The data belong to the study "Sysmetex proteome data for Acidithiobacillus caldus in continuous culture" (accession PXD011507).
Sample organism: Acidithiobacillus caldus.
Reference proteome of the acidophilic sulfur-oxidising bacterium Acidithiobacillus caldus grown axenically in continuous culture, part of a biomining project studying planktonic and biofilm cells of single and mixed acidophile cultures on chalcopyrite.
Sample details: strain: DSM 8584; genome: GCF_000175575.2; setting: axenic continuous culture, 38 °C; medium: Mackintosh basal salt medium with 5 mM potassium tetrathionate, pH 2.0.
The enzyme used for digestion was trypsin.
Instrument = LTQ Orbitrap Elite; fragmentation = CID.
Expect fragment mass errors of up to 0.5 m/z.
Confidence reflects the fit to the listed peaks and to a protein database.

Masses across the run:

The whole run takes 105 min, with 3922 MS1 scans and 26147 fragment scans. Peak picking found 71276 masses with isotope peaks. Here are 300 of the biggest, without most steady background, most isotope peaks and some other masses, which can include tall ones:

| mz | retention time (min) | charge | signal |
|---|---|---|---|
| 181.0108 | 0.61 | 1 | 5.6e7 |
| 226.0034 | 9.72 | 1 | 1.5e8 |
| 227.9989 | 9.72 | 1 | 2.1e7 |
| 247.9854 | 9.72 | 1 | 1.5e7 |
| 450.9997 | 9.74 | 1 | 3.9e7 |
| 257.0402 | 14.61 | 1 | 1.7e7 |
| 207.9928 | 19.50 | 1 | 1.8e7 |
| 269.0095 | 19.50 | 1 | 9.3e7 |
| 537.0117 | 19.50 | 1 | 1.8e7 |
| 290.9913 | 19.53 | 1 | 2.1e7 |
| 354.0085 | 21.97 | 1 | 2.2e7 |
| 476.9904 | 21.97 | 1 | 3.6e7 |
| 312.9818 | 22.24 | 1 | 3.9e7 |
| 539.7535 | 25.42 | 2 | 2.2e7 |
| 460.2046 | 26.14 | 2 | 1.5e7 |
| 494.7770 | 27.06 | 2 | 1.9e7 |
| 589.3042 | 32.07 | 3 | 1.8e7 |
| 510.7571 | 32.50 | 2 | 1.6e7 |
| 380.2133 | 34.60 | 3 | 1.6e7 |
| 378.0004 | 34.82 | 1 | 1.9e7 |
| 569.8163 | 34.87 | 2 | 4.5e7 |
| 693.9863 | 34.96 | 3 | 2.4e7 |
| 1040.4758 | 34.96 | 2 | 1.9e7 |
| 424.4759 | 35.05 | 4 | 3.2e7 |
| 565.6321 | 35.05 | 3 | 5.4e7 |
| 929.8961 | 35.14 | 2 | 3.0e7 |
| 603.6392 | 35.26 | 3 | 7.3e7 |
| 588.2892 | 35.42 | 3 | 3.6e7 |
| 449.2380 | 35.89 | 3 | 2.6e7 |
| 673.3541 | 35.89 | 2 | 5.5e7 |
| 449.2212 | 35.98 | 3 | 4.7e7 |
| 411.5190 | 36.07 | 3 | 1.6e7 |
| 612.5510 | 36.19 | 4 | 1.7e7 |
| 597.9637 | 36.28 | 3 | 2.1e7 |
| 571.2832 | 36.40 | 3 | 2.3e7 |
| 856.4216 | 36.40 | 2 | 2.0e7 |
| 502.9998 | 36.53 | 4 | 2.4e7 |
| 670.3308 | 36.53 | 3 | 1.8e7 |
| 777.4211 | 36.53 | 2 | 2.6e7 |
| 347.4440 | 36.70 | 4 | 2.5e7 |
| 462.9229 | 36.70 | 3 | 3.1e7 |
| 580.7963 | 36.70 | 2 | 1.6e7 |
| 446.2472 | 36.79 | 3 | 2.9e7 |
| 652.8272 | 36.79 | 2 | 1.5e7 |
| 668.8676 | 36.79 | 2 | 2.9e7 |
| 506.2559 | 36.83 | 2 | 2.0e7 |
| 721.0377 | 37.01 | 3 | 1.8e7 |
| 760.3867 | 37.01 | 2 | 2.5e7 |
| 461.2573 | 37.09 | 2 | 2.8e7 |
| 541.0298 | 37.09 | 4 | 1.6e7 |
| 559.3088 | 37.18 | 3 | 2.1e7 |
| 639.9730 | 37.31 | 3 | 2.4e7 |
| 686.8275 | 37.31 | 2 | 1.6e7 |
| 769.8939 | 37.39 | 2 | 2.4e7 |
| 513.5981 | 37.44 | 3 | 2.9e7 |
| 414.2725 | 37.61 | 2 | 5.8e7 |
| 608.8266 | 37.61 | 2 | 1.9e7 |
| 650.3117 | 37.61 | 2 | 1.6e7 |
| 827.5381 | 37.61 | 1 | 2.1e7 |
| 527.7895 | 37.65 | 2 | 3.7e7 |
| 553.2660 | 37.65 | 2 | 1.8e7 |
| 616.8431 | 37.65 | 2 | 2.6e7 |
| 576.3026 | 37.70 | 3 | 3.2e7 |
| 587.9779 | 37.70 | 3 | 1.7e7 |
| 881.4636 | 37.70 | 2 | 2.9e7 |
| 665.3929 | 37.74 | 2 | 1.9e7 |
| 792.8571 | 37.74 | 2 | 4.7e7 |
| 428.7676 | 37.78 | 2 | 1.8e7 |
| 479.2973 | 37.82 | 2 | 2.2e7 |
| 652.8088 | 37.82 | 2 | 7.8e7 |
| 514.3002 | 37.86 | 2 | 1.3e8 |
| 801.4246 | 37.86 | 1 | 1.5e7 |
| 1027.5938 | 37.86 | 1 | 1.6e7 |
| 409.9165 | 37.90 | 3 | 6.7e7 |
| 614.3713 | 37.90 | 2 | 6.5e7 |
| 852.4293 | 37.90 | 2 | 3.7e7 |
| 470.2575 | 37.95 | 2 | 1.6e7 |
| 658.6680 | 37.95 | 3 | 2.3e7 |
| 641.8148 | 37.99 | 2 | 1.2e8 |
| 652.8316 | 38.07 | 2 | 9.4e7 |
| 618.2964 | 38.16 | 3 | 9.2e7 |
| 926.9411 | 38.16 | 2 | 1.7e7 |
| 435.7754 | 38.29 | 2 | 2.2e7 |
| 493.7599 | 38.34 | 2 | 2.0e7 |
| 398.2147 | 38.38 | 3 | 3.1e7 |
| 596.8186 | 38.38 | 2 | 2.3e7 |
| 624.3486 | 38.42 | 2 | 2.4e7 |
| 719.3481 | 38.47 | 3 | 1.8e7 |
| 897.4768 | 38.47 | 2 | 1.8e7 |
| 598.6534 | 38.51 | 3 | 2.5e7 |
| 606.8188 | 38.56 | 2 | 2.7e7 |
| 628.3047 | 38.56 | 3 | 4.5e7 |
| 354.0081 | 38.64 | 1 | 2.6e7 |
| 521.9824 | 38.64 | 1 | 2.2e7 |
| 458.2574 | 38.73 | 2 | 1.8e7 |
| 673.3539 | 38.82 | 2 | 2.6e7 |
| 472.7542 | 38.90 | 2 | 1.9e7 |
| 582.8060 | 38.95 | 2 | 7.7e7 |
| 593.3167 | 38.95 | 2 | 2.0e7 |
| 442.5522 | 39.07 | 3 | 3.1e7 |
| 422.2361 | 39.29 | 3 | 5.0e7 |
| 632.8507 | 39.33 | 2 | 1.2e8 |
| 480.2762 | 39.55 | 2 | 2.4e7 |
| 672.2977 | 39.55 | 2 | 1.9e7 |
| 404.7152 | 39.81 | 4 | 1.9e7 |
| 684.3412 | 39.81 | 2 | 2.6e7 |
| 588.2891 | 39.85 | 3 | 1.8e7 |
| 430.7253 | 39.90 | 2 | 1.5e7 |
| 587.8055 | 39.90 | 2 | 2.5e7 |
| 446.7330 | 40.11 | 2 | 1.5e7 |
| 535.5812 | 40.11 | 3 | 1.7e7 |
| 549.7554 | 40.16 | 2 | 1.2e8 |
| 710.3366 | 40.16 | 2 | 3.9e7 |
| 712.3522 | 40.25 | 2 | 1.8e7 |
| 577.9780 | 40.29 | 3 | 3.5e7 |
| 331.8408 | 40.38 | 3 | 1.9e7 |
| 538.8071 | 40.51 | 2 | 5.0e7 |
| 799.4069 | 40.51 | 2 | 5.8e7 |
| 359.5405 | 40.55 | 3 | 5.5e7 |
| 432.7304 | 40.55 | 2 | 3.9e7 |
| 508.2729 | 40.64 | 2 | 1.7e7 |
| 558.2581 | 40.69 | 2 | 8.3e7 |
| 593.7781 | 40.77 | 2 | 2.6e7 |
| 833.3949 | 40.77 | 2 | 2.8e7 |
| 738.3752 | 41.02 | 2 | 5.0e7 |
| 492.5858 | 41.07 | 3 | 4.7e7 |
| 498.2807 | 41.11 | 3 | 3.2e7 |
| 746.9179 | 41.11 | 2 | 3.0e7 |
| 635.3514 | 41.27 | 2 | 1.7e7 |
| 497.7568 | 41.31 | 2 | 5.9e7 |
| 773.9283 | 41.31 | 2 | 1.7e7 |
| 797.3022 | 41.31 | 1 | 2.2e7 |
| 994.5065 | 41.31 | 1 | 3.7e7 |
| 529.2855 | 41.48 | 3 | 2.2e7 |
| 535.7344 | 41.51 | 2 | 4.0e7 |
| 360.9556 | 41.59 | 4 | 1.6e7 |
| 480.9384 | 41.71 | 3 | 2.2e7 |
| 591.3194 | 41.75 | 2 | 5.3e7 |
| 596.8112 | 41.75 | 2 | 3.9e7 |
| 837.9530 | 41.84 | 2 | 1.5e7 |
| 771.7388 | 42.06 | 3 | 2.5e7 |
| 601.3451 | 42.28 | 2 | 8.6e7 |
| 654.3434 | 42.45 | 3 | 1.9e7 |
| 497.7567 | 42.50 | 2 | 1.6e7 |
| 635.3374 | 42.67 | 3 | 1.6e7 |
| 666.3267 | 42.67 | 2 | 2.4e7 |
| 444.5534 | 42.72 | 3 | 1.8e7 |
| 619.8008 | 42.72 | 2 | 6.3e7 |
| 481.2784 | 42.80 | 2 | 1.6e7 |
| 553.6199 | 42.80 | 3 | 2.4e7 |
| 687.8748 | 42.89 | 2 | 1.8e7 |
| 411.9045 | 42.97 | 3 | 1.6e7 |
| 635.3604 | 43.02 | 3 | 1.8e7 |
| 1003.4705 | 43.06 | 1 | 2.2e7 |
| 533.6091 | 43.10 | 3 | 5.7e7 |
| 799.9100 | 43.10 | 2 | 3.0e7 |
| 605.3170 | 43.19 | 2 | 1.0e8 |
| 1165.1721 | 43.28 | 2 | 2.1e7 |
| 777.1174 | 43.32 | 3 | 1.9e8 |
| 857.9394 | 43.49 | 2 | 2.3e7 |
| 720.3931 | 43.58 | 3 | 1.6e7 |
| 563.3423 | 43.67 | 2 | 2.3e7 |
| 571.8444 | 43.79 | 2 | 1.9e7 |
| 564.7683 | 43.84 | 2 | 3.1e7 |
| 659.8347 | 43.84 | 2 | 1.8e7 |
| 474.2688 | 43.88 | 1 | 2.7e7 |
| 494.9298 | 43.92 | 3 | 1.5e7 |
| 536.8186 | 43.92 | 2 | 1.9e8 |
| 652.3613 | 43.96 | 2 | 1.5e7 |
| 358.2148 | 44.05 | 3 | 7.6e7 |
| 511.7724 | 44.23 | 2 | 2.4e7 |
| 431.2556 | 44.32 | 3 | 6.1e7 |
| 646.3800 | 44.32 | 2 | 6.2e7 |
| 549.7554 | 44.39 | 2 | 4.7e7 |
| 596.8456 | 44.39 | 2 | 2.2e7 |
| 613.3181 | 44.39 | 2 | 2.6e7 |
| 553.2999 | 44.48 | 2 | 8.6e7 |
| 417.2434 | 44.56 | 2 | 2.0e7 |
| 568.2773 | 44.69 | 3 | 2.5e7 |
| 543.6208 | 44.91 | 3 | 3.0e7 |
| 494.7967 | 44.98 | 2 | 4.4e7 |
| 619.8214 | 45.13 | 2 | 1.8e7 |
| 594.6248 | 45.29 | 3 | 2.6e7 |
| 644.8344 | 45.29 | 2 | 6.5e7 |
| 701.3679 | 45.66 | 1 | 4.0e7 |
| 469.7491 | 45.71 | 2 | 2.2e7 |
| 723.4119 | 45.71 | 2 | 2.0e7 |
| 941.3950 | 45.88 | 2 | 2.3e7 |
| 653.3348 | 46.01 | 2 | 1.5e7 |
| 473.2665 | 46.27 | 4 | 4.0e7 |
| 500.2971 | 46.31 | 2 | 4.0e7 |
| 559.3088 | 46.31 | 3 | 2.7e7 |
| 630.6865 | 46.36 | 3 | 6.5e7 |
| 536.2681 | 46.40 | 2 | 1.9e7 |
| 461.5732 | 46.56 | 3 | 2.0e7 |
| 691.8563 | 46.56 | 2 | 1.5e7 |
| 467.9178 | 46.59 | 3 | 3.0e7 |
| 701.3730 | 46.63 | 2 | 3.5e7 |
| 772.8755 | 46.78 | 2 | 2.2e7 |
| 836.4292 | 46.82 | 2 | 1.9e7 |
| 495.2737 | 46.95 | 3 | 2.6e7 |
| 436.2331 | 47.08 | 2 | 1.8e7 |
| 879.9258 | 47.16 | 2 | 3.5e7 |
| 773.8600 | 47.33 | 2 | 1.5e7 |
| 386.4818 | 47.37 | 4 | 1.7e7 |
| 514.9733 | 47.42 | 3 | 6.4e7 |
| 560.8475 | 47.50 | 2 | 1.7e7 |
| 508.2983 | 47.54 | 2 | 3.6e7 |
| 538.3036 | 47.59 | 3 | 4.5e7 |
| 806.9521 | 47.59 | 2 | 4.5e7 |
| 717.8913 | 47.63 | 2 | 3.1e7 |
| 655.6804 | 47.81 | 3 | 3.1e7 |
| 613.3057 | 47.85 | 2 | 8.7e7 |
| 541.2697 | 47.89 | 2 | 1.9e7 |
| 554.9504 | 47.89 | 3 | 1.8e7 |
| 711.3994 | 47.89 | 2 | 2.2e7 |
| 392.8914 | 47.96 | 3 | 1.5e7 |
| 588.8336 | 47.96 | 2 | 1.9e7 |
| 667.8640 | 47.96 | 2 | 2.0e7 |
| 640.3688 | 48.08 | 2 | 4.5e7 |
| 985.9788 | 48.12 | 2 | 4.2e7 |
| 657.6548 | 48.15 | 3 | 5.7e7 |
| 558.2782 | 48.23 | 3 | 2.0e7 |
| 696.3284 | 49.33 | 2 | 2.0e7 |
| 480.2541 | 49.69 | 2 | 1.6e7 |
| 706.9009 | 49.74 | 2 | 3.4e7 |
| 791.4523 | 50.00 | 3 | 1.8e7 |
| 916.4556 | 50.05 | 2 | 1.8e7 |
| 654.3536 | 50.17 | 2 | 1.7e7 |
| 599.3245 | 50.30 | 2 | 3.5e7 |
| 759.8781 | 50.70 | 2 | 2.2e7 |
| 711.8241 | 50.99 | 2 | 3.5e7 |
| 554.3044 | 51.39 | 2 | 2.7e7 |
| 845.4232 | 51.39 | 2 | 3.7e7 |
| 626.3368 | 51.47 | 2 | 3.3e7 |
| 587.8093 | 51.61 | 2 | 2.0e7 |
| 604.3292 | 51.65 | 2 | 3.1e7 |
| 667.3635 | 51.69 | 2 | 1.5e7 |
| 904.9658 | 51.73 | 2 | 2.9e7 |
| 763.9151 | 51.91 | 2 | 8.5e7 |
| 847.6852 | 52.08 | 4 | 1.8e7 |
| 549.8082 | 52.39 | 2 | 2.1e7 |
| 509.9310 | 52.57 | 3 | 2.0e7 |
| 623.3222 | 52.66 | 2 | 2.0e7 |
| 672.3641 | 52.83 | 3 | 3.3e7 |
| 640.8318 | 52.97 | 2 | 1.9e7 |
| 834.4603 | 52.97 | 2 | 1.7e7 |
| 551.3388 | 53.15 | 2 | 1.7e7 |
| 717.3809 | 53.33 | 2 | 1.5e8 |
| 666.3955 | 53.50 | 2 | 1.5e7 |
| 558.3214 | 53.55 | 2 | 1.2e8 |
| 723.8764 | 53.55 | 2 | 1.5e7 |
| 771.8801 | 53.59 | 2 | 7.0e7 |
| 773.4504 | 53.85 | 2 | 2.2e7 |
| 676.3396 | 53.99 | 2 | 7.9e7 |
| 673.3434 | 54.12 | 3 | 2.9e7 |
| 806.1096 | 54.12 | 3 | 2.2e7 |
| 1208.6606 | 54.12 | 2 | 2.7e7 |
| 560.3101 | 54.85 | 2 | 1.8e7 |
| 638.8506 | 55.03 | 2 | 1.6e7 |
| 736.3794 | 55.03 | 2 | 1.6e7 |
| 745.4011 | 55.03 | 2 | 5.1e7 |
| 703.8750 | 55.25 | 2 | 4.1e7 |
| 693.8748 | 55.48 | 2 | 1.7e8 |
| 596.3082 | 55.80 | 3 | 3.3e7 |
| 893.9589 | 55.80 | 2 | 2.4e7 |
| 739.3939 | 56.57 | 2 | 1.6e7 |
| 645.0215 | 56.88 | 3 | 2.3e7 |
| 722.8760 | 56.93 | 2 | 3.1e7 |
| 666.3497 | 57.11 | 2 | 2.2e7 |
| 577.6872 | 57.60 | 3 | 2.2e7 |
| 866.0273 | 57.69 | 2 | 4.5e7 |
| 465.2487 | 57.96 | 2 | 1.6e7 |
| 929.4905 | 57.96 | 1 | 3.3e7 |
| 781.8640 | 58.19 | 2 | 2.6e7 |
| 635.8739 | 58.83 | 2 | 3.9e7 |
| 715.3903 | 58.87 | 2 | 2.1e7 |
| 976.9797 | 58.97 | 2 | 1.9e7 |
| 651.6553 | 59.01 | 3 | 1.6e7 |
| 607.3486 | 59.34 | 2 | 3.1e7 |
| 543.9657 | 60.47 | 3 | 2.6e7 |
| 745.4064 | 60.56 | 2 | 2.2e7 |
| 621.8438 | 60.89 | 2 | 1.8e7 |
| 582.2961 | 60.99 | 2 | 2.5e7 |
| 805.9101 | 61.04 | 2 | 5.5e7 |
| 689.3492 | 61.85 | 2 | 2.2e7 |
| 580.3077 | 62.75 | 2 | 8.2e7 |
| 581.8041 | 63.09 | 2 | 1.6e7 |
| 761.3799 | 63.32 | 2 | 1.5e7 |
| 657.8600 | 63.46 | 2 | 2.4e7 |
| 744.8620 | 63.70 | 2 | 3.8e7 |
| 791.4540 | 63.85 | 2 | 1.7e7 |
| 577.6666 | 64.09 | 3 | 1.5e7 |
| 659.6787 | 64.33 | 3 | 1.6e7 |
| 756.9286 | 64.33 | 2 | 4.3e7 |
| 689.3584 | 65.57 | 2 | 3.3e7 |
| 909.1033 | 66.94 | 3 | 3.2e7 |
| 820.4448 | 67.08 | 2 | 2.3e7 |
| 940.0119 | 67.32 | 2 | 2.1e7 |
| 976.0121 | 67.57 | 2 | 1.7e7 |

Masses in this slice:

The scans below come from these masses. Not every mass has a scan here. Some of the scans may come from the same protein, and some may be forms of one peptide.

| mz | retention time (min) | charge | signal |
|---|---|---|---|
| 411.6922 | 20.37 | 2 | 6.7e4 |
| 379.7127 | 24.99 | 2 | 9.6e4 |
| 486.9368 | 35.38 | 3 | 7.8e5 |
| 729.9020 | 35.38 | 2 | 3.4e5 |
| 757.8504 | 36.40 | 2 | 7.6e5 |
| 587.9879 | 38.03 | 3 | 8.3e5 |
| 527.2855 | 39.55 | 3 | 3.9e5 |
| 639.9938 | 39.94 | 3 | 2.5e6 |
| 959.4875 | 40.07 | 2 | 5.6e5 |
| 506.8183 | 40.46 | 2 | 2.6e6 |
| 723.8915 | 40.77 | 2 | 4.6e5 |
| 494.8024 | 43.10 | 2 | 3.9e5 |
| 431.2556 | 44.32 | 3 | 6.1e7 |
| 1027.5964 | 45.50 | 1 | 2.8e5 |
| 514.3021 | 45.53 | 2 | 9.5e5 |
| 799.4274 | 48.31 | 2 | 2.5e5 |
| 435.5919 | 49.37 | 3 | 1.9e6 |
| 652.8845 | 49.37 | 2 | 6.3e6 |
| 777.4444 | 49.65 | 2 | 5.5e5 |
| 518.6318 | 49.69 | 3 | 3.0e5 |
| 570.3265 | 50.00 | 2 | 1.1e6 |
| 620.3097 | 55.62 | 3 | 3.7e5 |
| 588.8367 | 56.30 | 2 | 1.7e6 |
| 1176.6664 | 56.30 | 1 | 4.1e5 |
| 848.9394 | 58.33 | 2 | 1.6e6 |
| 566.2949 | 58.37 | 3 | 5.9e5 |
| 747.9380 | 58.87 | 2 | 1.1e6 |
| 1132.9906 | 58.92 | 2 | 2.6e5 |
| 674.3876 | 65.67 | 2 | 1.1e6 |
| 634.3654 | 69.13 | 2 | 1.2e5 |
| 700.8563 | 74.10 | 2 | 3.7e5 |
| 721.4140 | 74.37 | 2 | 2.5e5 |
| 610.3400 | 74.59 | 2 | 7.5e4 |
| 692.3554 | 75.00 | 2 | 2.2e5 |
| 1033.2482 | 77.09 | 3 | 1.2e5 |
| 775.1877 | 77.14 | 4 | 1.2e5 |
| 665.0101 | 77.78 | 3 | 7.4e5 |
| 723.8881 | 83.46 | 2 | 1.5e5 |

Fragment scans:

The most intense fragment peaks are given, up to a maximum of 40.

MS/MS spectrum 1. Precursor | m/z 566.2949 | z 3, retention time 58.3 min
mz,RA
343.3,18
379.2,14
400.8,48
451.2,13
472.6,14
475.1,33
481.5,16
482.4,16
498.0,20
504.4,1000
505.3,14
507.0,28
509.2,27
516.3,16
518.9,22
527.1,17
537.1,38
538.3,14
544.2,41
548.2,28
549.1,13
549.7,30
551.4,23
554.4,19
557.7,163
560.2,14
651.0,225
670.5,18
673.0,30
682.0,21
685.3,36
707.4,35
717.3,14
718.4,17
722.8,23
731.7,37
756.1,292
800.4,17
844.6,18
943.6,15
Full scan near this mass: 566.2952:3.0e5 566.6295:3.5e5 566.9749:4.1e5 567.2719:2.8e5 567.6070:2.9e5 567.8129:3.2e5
Identified fragments:
- 504.4: y13 3+
- 651.0: y11 2+
- 707.4: y12 2+
- 756.1: y13 2+
Best match: DAPLPDFAEEIARPR - low
Protein: Fe-S oxidoreductase (BAE27_10420, A0A1E7YLF9), if the peptide is right

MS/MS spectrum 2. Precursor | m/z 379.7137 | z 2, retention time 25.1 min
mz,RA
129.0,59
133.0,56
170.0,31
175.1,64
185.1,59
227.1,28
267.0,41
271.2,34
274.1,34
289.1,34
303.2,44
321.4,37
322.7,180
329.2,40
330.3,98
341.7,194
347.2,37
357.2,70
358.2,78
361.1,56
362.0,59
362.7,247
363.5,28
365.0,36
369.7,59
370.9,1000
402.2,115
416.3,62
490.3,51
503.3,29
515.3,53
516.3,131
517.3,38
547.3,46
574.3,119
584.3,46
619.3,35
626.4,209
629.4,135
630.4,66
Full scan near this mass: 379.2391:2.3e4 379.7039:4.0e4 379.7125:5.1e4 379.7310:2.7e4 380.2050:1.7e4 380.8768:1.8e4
Identified fragments:
- 129.0: b2
- 175.1: y1
- 271.2: y2-H2O
- 289.1: y2
- 329.2: a4
- 357.2: b4
- 370.9: prec-H2O 2+
- 402.2: y3
- 515.3: y4
- 584.3: b6
Best match: AGDIINR - fairly high
Protein: Inositol-1-monophosphatase (BAE27_13620, A0A1E7YJV3)

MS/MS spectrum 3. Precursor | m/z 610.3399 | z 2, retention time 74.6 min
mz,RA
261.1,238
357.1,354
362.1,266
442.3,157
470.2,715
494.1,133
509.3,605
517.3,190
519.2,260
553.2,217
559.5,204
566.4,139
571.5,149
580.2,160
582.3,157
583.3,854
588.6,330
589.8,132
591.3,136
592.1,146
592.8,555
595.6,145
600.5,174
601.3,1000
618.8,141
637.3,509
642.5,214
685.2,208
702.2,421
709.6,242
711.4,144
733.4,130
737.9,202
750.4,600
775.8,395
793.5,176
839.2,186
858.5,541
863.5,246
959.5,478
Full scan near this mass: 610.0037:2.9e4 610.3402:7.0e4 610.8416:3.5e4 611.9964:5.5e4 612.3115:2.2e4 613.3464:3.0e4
Identified fragments:
- 261.1: y2
- 357.1: b3
- 362.1: y3
- 442.3: a4
- 470.2: b4
- 509.3: y4
- 553.2: y9 2+
- 583.3: b5
- 601.3: prec-H2O 2+
- 637.3: y5
- 711.4: b6
- 733.4: y6-NH3
- 750.4: y6
- 858.5: b7
- 863.5: y7
- 959.5: b8
Best match: (carb)-ALEILQFTNK - fairly high
Protein: Large ribosomal subunit protein uL22 (rplV, A0A1E7YTX1)

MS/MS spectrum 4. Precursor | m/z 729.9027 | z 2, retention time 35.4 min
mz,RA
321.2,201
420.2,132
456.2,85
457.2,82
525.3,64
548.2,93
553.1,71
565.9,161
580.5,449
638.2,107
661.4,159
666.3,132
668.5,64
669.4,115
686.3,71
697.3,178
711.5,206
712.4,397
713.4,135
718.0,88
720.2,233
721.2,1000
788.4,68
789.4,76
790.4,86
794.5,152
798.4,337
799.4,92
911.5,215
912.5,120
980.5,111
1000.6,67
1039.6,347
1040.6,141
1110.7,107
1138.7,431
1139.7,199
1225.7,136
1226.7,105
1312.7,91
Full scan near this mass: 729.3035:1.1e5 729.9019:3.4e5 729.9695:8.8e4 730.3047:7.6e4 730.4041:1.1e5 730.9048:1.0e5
Identified fragments:
- 321.2: y3
- 420.2: y4
- 456.2: b4
- 548.2: y5
- 580.5: y10 2+
- 638.2: y11 2+
- 661.4: y6
- 669.4: b6
- 721.2: prec-H2O 2+
- 790.4: y7
- 798.4: b7
- 799.4: b7 isotope
- 911.5: b8
- 912.5: b8 isotope
- 1039.6: b9
- 1040.6: b9 isotope
- 1110.7: a10
- 1138.7: b10
- 1139.7: b10 isotope
- 1225.7: b11
- 1226.7: b11 isotope
- 1312.7: b12
Best match: AIDRVNELQVSSK - high
Protein: Inositol-1-monophosphatase (BAE27_13620, A0A1E7YJV3)

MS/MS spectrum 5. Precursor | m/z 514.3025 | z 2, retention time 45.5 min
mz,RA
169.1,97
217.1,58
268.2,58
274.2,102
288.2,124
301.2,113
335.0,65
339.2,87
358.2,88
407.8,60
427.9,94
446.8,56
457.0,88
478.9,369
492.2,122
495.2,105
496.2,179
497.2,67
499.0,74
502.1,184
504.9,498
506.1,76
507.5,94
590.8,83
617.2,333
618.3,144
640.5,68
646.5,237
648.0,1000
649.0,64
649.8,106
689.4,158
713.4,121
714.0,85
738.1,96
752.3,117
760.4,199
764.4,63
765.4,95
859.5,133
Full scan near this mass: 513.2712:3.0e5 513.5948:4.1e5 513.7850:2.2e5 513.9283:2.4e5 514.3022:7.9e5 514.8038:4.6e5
Identified fragments:
- 169.1: b2
- 268.2: b3
- 301.2: y3
- 339.2: b4
- 358.2: y4
- 478.9: y10 2+
- 504.9: prec-H2O 2+
- 618.3: y6
- 689.4: y7
- 760.4: y8
- 859.5: y9
Best match: APVAALFGPGK - high
Protein: Acetylornithine aminotransferase (argD, A0A1E7YK30)

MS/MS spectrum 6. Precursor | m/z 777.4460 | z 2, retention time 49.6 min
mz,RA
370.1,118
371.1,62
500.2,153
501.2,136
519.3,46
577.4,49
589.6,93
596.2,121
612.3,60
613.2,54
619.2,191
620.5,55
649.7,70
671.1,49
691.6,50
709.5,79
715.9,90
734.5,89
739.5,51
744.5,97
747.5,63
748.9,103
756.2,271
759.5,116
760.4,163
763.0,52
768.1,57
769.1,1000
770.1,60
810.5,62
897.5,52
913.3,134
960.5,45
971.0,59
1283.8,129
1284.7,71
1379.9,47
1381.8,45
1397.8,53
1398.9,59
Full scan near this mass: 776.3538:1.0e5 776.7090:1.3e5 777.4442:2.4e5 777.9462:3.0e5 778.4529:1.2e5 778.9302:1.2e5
Identified fragments:
- 577.4: b5-NH3
- 589.6: b11-H2O 2+
- 612.3: y6-H2O
- 744.5: y7
- 810.5: b7
- 960.5: y9
- 1283.8: y12
- 1284.7: y12 isotope
- 1397.8: y13
Best match: RNPILSENLTGLAR - fairly high
Protein: Adenylosuccinate lyase (BAE27_00710, A0A1E7YVW9)

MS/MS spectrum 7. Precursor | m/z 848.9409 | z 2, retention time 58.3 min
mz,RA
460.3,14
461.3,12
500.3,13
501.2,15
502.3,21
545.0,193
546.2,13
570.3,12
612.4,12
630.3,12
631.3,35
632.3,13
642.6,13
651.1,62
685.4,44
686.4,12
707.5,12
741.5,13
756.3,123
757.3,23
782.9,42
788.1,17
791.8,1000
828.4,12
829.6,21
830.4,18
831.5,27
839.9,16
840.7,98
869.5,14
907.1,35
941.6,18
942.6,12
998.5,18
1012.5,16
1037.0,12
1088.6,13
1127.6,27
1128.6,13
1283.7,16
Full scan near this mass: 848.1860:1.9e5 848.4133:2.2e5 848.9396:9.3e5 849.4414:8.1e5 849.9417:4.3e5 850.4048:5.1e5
Identified fragments:
- 545.0: y9 2+
- 651.1: y11 2+
- 756.3: b7
- 757.3: b7 isotope
- 791.8: y14 2+
Best match: DAPLPDFAEEIARPR - high
Protein: Fe-S oxidoreductase (BAE27_10420, A0A1E7YLF9)

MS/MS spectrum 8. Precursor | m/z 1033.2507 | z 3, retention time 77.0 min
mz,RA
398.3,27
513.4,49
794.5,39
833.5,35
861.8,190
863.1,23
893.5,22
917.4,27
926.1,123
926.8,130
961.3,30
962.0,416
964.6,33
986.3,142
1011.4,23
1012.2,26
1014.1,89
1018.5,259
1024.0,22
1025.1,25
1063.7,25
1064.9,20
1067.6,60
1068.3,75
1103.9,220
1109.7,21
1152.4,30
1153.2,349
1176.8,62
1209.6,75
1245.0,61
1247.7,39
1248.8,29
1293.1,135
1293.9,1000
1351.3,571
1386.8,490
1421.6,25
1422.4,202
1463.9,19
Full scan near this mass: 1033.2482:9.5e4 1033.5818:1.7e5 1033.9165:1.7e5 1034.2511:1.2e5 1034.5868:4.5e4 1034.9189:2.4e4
Identified fragments:
- 398.3: b5
- 513.4: b6
- 794.5: b9
- 861.8: y17 2+
- 893.5: b10
- 926.1: y18 2+
- 964.6: b11
- 986.3: y30 3+
- 1018.5: y20 2+
- 1063.7: b12
- 1064.9: b12 isotope
- 1067.6: y21 2+
- 1176.8: b13
- 1245.0: y25 2+
- 1247.7: b14
- 1248.8: b14 isotope
- 1293.1: y26 2+
Best match: AALAADPAIVAVLAEPIQGEGGVRPAPAGFLR - fairly high
Protein: Acetylornithine aminotransferase (argD, A0A1E7YK30)

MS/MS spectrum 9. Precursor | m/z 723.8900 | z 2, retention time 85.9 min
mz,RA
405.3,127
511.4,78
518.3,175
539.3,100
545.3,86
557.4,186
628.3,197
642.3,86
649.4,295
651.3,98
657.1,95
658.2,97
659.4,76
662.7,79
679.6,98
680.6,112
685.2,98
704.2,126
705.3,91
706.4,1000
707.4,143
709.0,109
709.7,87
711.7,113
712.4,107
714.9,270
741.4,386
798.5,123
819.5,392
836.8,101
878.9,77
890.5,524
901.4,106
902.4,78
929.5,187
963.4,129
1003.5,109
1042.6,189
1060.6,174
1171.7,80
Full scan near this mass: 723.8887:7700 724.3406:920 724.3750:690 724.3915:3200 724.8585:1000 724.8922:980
Identified fragments: nothing assigned
Best match: no reliable match

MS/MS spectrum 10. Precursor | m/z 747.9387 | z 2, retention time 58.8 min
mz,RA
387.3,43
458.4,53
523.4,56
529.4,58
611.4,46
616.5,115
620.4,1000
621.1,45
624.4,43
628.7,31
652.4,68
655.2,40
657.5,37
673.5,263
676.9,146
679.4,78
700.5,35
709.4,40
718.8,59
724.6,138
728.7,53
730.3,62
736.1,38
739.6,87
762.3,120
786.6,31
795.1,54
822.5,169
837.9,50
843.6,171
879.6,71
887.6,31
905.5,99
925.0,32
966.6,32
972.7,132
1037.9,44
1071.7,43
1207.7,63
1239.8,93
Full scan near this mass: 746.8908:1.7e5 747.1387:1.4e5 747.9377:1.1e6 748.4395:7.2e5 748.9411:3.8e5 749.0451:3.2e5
Identified fragments:
- 387.3: y3
- 458.4: y4
- 523.4: b6
- 529.4: y5
- 616.5: y6
- 620.4: y13 2+
- 624.4: a7
- 652.4: b7
- 673.5: y7
- 676.9: y14 2+
- 709.4: b8
- 786.6: y8
- 822.5: b9
- 843.6: y9
- 879.6: b10
- 966.6: b11
- 972.7: y10
- 1071.7: y11
- 1207.7: b14
- 1239.8: y13
Best match: AALPAVEGLGSAAVLR - high
Protein: VWA domain-containing protein (BAE27_02970, A0A1E7YPX2)

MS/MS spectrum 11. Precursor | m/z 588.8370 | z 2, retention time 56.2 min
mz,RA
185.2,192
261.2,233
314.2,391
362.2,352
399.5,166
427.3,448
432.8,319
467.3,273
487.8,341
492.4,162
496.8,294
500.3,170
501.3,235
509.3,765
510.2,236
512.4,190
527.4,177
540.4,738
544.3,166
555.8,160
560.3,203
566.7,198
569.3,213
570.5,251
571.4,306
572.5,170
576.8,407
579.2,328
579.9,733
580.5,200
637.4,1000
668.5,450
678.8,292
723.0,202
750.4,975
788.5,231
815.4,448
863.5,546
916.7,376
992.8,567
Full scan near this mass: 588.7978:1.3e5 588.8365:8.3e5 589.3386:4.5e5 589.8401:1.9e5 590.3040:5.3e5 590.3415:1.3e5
Against scan 3, the neutral mass is about 43.01 Da lighter. The peaks in common include scan 3's y2, y3, y4, y5, y6 and y7. Moved by the same mass: that scan's b3 to 314.2, b4 to 427.3, b5 to 540.4, b6 to 668.5, b7 to 815.4.
Identified fragments:
- 185.2: b2
- 261.2: y2
- 314.2: b3
- 362.2: y3
- 427.3: b4
- 496.8: y8 2+
- 509.3: y4
- 510.2: y4 isotope
- 512.4: a5
- 540.4: b5
- 544.3: y9-H2O 2+
- 579.9: prec-H2O 2+
- 637.4: y5
- 668.5: b6
- 750.4: y6
- 815.4: b7
- 863.5: y7
- 992.8: y8
Best match: ALEILQFTNK - high
Protein: Large ribosomal subunit protein uL22 (rplV, A0A1E7YTX1)

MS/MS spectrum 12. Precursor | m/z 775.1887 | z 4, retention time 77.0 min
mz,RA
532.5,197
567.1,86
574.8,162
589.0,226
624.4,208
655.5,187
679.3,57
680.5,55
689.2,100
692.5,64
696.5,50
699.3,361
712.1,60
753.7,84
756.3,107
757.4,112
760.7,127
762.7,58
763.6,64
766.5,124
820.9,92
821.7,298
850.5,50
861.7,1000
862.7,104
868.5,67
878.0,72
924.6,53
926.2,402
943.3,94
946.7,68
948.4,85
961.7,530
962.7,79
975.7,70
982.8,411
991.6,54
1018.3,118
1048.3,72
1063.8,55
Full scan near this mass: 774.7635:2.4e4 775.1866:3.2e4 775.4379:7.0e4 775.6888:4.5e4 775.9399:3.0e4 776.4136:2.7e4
Same neutral mass as scan 8, at another charge and at about the same time. The peaks in common include that scan's b12, y17 2+, y18 2+ and y20 2+.
Identified fragments:
- 532.5: b12 2+
- 574.8: y17 3+
- 589.0: b13 2+
- 692.5: y14 2+
- 756.3: y15 2+
- 766.5: a9
- 861.7: y17 2+
- 926.2: y18 2+
- 948.4: y29 3+
- 961.7: y19 2+
- 1018.3: y20 2+
- 1063.8: b12
Best match: AALAADPAIVAVLAEPIQGEGGVRPAPAGFLR - fairly high
Protein: Acetylornithine aminotransferase (argD, A0A1E7YK30)

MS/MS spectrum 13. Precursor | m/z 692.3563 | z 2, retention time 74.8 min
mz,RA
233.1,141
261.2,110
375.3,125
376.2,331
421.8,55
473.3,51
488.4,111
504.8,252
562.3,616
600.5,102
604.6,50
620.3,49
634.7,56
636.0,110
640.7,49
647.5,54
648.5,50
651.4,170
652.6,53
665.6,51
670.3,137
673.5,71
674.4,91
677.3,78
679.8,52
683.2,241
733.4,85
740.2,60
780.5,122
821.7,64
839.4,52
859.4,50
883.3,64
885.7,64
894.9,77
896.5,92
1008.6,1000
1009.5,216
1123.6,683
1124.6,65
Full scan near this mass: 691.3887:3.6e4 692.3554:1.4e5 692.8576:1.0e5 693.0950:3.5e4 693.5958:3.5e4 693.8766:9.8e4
Identified fragments:
- 233.1: a2
- 261.2: b2
- 375.3: y3
- 376.2: b3
- 473.3: b4
- 488.4: y4
- 504.8: y8 2+
- 562.3: y9 2+
- 636.0: y10 2+
- 651.4: y5
- 652.6: y5 isotope
- 683.2: prec-H2O 2+
- 733.4: b6
- 780.5: y6
- 896.5: b7
- 1008.6: y8
- 1009.5: b8
- 1123.6: y9
- 1124.6: y9 isotope
Best match: IFDPMEYLSLR - high
Protein: Fe-S oxidoreductase (BAE27_10420, A0A1E7YLF9)

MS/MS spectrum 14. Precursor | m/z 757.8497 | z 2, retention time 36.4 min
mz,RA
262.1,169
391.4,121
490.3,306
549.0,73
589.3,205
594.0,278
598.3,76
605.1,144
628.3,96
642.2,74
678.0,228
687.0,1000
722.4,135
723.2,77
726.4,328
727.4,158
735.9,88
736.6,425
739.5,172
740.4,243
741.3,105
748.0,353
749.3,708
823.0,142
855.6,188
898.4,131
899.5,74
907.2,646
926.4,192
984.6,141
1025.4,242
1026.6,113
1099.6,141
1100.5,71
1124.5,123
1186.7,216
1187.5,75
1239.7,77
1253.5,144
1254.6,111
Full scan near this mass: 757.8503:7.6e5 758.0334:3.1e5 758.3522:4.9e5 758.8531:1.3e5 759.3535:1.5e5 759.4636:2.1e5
Identified fragments:
- 262.1: y2
- 391.4: y3
- 490.3: y4
- 589.3: y5
- 594.0: y10 2+
- 642.2: b6-H2O
- 678.0: y11-H2O 2+
- 687.0: y11 2+
- 722.4: y12 2+
- 726.4: y6
- 727.4: y6 isotope
- 855.6: y7
- 926.4: b8
- 984.6: y8
- 1025.4: b9
- 1099.6: y9
- 1100.5: y9 isotope
- 1124.5: b10
- 1186.7: y10
- 1187.5: y10 isotope
- 1253.5: b11
- 1254.6: b11 isotope
Best match: AAWSDEEHVVESR - high
Protein: Succinyldiaminopimelate transaminase (BAE27_02705, A0A1E7YQL2)

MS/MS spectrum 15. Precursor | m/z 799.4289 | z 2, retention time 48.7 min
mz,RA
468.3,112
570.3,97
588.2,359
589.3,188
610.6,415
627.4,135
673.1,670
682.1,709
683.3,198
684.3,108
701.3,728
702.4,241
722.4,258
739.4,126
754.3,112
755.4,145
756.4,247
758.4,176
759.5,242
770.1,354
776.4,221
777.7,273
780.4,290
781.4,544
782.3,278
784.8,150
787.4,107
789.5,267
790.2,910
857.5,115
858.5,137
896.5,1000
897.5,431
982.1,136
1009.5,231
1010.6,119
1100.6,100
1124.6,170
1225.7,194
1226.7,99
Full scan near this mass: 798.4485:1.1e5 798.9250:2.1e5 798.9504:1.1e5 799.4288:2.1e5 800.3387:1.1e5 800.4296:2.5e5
Identified fragments:
- 570.3: b5-H2O
- 588.2: b5
- 589.3: y5
- 682.1: y12 2+
- 701.3: b6
- 702.4: y6
- 790.2: prec-H2O 2+
- 896.5: y8
- 897.5: y8 isotope
- 1009.5: y9
- 1010.6: y9 isotope
- 1124.6: y10
- 1225.7: y11
- 1226.7: y11 isotope
Best match: YAHTDLPPITLAER via the M+1 peak - high
Protein: VWA domain-containing protein (BAE27_02970, A0A1E7YPX2)

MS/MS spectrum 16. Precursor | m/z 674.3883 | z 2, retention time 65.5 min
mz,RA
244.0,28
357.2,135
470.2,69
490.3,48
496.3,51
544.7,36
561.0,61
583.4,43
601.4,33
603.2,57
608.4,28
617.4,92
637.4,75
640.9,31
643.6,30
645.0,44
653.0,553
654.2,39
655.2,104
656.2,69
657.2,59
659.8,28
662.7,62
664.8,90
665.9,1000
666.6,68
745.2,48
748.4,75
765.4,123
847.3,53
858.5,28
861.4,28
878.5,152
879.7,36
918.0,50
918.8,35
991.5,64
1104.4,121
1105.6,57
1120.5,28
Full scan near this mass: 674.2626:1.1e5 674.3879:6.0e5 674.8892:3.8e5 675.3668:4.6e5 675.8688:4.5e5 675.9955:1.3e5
Against scan 3, the neutral mass is about 128.10 Da heavier. The peaks in common include that scan's b3, b4, b5 and b7. Moved by the same mass: scan 3's y3 to 490.3 (y4 here), y4 to 637.4 (y5 here), y5 to 765.4 (y6 here), y6 to 878.5 (y7 here), y7 to 991.5 (y8 here).
Identified fragments:
- 357.2: b3
- 470.2: b4
- 490.3: y4
- 496.3: y8 2+
- 561.0: y9 2+
- 583.4: b5
- 617.4: y10 2+
- 637.4: y5
- 748.4: y6-NH3
- 765.4: y6
- 858.5: b7
- 861.4: y7-NH3
- 878.5: y7
- 879.7: y7 isotope
- 991.5: y8
Best match: (carb)-ALEILQFTNKK - fairly high
Protein: Large ribosomal subunit protein uL22 (rplV, A0A1E7YTX1)

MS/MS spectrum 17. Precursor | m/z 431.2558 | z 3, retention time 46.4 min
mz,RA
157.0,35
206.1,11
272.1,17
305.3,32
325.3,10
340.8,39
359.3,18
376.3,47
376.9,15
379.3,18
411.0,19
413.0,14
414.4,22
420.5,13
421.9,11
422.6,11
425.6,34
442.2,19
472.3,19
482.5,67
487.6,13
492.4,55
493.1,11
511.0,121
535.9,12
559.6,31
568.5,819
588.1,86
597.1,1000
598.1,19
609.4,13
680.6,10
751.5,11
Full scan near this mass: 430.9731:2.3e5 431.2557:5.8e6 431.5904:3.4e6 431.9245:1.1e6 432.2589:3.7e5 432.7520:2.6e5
Identified fragments: nothing assigned
Best match: not identified

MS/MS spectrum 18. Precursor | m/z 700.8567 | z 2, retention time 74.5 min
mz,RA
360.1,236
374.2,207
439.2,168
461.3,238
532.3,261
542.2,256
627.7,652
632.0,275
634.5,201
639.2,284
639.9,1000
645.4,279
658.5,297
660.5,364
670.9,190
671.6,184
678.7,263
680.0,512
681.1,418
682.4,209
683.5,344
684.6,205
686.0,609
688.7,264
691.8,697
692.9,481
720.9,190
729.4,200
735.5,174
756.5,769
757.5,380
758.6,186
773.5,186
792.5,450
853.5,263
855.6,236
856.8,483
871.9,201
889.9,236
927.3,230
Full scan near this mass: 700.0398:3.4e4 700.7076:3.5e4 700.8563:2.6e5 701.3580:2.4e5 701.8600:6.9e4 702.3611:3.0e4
Identified fragments: nothing assigned
Best match: not identified

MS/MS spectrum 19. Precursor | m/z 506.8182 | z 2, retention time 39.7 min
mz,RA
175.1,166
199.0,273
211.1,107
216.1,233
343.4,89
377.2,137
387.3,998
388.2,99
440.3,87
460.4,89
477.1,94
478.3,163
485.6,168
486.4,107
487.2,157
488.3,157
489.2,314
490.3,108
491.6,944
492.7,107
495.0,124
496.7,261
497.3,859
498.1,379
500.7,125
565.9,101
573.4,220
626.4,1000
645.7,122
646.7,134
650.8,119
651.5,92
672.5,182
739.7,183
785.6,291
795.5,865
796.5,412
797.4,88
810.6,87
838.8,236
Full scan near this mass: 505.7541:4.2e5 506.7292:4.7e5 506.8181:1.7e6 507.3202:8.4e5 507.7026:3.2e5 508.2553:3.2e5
Identified fragments:
- 175.1: y1
- 387.3: y3
- 388.2: y3 isotope
- 440.3: b4
- 497.3: prec-H2O 2+
- 573.4: y5
- 626.4: b6
- 672.5: y6
- 785.6: y7
- 810.6: a8
Best match: ARLVADLVR - high
Protein: Large ribosomal subunit protein uL22 (rplV, A0A1E7YTX1)

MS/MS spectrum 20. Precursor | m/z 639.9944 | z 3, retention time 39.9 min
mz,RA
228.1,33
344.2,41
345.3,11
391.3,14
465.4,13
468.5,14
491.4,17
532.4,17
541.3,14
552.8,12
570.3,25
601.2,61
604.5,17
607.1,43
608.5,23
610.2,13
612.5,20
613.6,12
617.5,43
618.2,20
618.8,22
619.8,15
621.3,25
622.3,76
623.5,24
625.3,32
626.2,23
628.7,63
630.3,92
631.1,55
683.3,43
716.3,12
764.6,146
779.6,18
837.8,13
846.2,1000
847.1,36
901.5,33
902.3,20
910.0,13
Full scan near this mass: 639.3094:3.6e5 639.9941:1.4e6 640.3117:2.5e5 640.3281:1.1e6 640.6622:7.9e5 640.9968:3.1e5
Identified fragments:
- 228.1: b2
- 570.3: b8 2+
- 607.1: y15 3+
- 618.8: b9 2+
- 625.3: y11 2+
- 764.6: y13 2+
- 846.2: y14 2+
Best match: VQYYDWQRPAPQAAPK - high
Protein: ATP synthase epsilon chain (atpC, A0A1E7YJD5)

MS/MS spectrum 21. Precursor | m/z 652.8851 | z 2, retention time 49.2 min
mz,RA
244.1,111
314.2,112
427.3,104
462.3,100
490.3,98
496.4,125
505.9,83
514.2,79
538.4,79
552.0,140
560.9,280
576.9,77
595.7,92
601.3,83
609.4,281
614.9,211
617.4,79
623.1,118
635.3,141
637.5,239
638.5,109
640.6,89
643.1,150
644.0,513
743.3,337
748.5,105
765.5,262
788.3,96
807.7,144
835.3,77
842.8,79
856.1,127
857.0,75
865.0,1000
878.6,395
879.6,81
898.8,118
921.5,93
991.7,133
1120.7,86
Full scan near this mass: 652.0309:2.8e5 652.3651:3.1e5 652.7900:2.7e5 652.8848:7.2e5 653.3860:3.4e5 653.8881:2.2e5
Relative to scan 16, this peptide measures about 43.01 Da lighter. The peaks in common include that scan's y4, y5, y6, y7, y8, y8 2+, y9 2+ and y10 2+. Moved by the same mass: scan 16's b3 to 314.2, b4 to 427.3.
Identified fragments:
- 314.2: b3
- 427.3: b4
- 490.3: y4
- 496.4: y8 2+
- 552.0: y9-H2O 2+
- 560.9: y9 2+
- 617.4: y10 2+
- 637.5: y5
- 638.5: y5 isotope
- 644.0: prec-H2O 2+
- 748.5: y6-NH3
- 765.5: y6
- 878.6: y7
- 879.6: y7 isotope
- 991.7: y8
- 1120.7: y9
Best match: ALEILQFTNKK - high
Protein: Large ribosomal subunit protein uL22 (rplV, A0A1E7YTX1)

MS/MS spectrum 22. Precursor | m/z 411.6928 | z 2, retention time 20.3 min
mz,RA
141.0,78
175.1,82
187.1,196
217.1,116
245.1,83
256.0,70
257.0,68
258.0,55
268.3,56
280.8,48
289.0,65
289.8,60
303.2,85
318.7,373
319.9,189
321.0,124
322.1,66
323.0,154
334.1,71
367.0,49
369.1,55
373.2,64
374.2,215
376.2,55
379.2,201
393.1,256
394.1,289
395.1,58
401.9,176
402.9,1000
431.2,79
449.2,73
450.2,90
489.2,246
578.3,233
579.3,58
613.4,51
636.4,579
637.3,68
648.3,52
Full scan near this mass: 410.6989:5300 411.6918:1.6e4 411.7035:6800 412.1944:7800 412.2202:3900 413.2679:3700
Identified fragments:
- 175.1: y1
- 187.1: b2
- 245.1: y4 2+
- 303.2: y2
- 318.7: y5 2+
- 334.1: b3
- 374.2: y3
- 376.2: y6 2+
- 402.9: prec-H2O 2+
- 431.2: b4-H2O
- 449.2: b4
- 489.2: y4
- 636.4: y5
- 637.3: y5 isotope
- 648.3: b6
Best match: ADFDAQR - high
Protein: Adenylosuccinate lyase (BAE27_00710, A0A1E7YVW9)

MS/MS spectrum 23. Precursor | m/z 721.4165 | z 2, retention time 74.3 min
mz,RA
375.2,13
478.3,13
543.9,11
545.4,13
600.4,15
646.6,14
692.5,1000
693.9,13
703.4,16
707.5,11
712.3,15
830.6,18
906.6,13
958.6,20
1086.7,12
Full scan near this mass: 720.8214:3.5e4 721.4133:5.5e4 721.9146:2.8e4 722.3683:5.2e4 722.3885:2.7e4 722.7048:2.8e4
Identified fragments:
- 375.2: y3
Best match: ELLQQLATAVLDK - fairly high
Protein: AAA family ATPase (BAE27_10615, A0A1E7YUY7)

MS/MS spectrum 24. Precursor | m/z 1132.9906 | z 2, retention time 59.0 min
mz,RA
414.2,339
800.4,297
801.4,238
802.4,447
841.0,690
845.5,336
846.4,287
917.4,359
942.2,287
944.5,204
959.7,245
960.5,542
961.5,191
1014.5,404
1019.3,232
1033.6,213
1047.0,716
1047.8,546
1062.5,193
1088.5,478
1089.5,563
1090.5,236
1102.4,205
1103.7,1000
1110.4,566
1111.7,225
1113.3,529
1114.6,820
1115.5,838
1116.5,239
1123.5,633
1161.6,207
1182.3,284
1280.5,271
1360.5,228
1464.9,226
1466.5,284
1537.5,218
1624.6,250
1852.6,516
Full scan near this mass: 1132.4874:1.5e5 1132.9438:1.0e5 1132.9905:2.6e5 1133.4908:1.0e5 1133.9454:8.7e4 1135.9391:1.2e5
Identified fragments: nothing assigned
Best match: not identified

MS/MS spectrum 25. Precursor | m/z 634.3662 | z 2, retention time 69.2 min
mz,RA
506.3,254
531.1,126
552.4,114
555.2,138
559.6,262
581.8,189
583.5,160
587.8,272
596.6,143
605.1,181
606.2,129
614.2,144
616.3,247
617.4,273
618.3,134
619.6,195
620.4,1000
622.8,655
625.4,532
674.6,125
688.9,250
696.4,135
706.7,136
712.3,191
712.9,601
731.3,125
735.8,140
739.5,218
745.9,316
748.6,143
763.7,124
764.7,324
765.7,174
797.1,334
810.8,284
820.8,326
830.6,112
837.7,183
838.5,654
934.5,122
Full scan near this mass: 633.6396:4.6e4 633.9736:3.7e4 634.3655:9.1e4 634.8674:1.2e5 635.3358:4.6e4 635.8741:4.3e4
Identified fragments: nothing assigned
Best match: no reliable match

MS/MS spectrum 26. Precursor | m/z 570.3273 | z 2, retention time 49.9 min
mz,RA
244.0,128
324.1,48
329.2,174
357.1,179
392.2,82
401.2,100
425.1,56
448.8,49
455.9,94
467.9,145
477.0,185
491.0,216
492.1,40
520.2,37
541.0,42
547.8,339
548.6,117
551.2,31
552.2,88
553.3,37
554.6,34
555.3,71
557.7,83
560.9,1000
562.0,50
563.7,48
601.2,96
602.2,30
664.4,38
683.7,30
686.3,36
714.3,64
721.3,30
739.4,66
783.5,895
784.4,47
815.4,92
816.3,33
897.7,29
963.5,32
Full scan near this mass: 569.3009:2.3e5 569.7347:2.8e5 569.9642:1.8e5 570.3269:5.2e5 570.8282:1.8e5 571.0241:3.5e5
Identified fragments:
- 244.0: b3
- 329.2: a4
- 357.1: b4
- 392.2: y7 2+
- 401.2: y3
- 448.8: y8 2+
- 555.3: a6
- 560.9: prec-H2O 2+
- 686.3: y6
- 721.3: b8-H2O
- 739.4: b8
- 783.5: y7
- 784.4: y7 isotope
Best match: AGDLPEGVLLR - high
Protein: Flagellar motor protein MotA (BAE27_10295, A0A1E7YLJ0)

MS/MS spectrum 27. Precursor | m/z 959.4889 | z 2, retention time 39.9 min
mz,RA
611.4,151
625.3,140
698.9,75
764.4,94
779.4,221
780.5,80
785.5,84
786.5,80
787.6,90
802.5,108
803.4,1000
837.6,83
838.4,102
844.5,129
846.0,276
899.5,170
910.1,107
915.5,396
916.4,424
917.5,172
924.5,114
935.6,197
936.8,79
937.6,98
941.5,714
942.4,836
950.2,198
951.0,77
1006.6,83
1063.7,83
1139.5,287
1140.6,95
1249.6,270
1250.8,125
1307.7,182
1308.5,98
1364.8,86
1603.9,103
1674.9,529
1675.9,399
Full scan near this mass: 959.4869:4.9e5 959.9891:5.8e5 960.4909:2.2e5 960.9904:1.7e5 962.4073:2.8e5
The same neutral mass as scan 20, in a different charge state and at about the same time. Shared peaks include that scan's y11 2+, y13 2+ and y14 2+.
Identified fragments:
- 611.4: y6
- 625.3: y11 2+
- 764.4: y13 2+
- 779.4: y8
- 780.5: y8 isotope
- 802.5: b13 2+
- 838.4: b6-NH3
- 846.0: y14 2+
- 910.1: y15 2+
- 935.6: y9
- 936.8: y9 isotope
- 1063.7: y10
- 1139.5: b8
- 1140.6: b8 isotope
- 1249.6: y11
- 1307.7: b10
- 1364.8: y12
- 1603.9: b13
- 1674.9: b14
- 1675.9: b14 isotope
Best match: VQYYDWQRPAPQAAPK - high
Protein: ATP synthase epsilon chain (atpC, A0A1E7YJD5)

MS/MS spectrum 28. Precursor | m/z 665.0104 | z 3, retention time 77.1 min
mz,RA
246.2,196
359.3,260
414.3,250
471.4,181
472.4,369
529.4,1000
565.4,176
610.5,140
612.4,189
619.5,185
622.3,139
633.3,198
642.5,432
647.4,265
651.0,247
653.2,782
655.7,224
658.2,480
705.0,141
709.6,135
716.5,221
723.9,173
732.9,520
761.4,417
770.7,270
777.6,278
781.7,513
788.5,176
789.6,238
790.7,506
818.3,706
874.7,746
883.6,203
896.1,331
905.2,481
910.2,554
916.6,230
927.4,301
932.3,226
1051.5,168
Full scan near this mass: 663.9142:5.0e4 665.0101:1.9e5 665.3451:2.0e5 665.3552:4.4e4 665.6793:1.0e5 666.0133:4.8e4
Identified fragments: nothing assigned
Best match: unknown

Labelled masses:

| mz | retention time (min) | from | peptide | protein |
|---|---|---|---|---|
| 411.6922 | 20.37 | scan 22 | ADFDAQR | Adenylosuccinate lyase (A0A1E7YVW9) |
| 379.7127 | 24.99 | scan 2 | AGDIINR | Inositol-1-monophosphatase (A0A1E7YJV3) |
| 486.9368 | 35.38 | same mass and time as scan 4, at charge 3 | AIDRVNELQVSSK | Inositol-1-monophosphatase (A0A1E7YJV3) |
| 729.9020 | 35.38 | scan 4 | AIDRVNELQVSSK | Inositol-1-monophosphatase (A0A1E7YJV3) |
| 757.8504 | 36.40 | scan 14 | AAWSDEEHVVESR | Succinyldiaminopimelate transaminase (A0A1E7YQL2) |
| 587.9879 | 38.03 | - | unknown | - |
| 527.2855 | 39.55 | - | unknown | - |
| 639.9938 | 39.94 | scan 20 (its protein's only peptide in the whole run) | VQYYDWQRPAPQAAPK | atpC (rests on one peptide) |
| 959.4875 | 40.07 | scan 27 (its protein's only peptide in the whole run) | VQYYDWQRPAPQAAPK | atpC (rests on one peptide) |
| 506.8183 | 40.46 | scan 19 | ARLVADLVR | rplV |
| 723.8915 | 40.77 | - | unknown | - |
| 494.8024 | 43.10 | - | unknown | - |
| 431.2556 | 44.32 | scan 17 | unknown | - |
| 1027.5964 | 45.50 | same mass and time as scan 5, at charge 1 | APVAALFGPGK | argD |
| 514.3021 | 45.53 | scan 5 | APVAALFGPGK | argD |
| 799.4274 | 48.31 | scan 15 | YAHTDLPPITLAER via the M+1 peak | VWA domain-containing protein (A0A1E7YPX2) |
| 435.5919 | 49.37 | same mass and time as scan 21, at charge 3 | ALEILQFTNKK | rplV |
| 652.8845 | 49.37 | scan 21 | ALEILQFTNKK | rplV |
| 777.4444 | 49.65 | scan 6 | RNPILSENLTGLAR | Adenylosuccinate lyase (A0A1E7YVW9) |
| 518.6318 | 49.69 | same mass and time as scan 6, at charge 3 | RNPILSENLTGLAR | Adenylosuccinate lyase (A0A1E7YVW9) |
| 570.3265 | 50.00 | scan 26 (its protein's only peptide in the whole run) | AGDLPEGVLLR | Flagellar motor protein MotA (A0A1E7YLJ0) (rests on one peptide) |
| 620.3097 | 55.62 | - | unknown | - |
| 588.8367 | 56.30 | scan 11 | ALEILQFTNK | rplV |
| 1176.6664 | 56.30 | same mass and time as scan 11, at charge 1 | ALEILQFTNK | rplV |
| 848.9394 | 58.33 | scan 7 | DAPLPDFAEEIARPR | Fe-S oxidoreductase (A0A1E7YLF9) |
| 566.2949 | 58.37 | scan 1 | DAPLPDFAEEIARPR (uncertain) | Fe-S oxidoreductase (A0A1E7YLF9), if the peptide is right |
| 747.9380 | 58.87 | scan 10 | AALPAVEGLGSAAVLR | VWA domain-containing protein (A0A1E7YPX2) |
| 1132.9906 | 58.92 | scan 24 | unknown | - |
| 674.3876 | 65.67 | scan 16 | (carb)-ALEILQFTNKK | rplV |
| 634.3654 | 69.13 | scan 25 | unknown | - |
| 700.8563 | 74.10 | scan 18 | unknown | - |
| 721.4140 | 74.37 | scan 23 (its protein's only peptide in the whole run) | ELLQQLATAVLDK | AAA family ATPase (A0A1E7YUY7) (rests on one peptide) |
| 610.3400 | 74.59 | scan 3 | (carb)-ALEILQFTNK | rplV |
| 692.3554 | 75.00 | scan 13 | IFDPMEYLSLR | Fe-S oxidoreductase (A0A1E7YLF9) |
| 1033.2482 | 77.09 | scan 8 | AALAADPAIVAVLAEPIQGEGGVRPAPAGFLR | argD |
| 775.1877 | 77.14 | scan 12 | AALAADPAIVAVLAEPIQGEGGVRPAPAGFLR | argD |
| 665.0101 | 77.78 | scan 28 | unknown | - |
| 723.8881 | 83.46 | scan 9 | unknown | - |

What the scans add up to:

- Scans 2 and 4: 2 peptides of Inositol-1-monophosphatase (BAE27_13620, A0A1E7YJV3). These scans cover residues 16-35 of its 267 residues.
- Scans 3, 11, 16, 19 and 21: 3 peptides of Large ribosomal subunit protein uL22 (rplV, A0A1E7YTX1). These scans cover residues 17-25 and 32-42 of its 110 residues.
- Scans 5, 8 and 12: 2 peptides of Acetylornithine aminotransferase (argD, A0A1E7YK30). These scans cover residues 166-197 and 258-268 of its 388 residues.
- Scans 6 and 22: 2 peptides of Adenylosuccinate lyase (BAE27_00710, A0A1E7YVW9). These scans cover residues 52-58 and 269-282 of its 435 residues.
- Scans 7 and 13: 2 peptides of Fe-S oxidoreductase (BAE27_10420, A0A1E7YLF9). These scans cover residues 178-192 and 320-330 of its 456 residues. Scan 1 may belong here too.
- Scans 10 and 15: 2 peptides of VWA domain-containing protein (BAE27_02970, A0A1E7YPX2). These scans cover residues 26-41 and 425-438 of its 831 residues.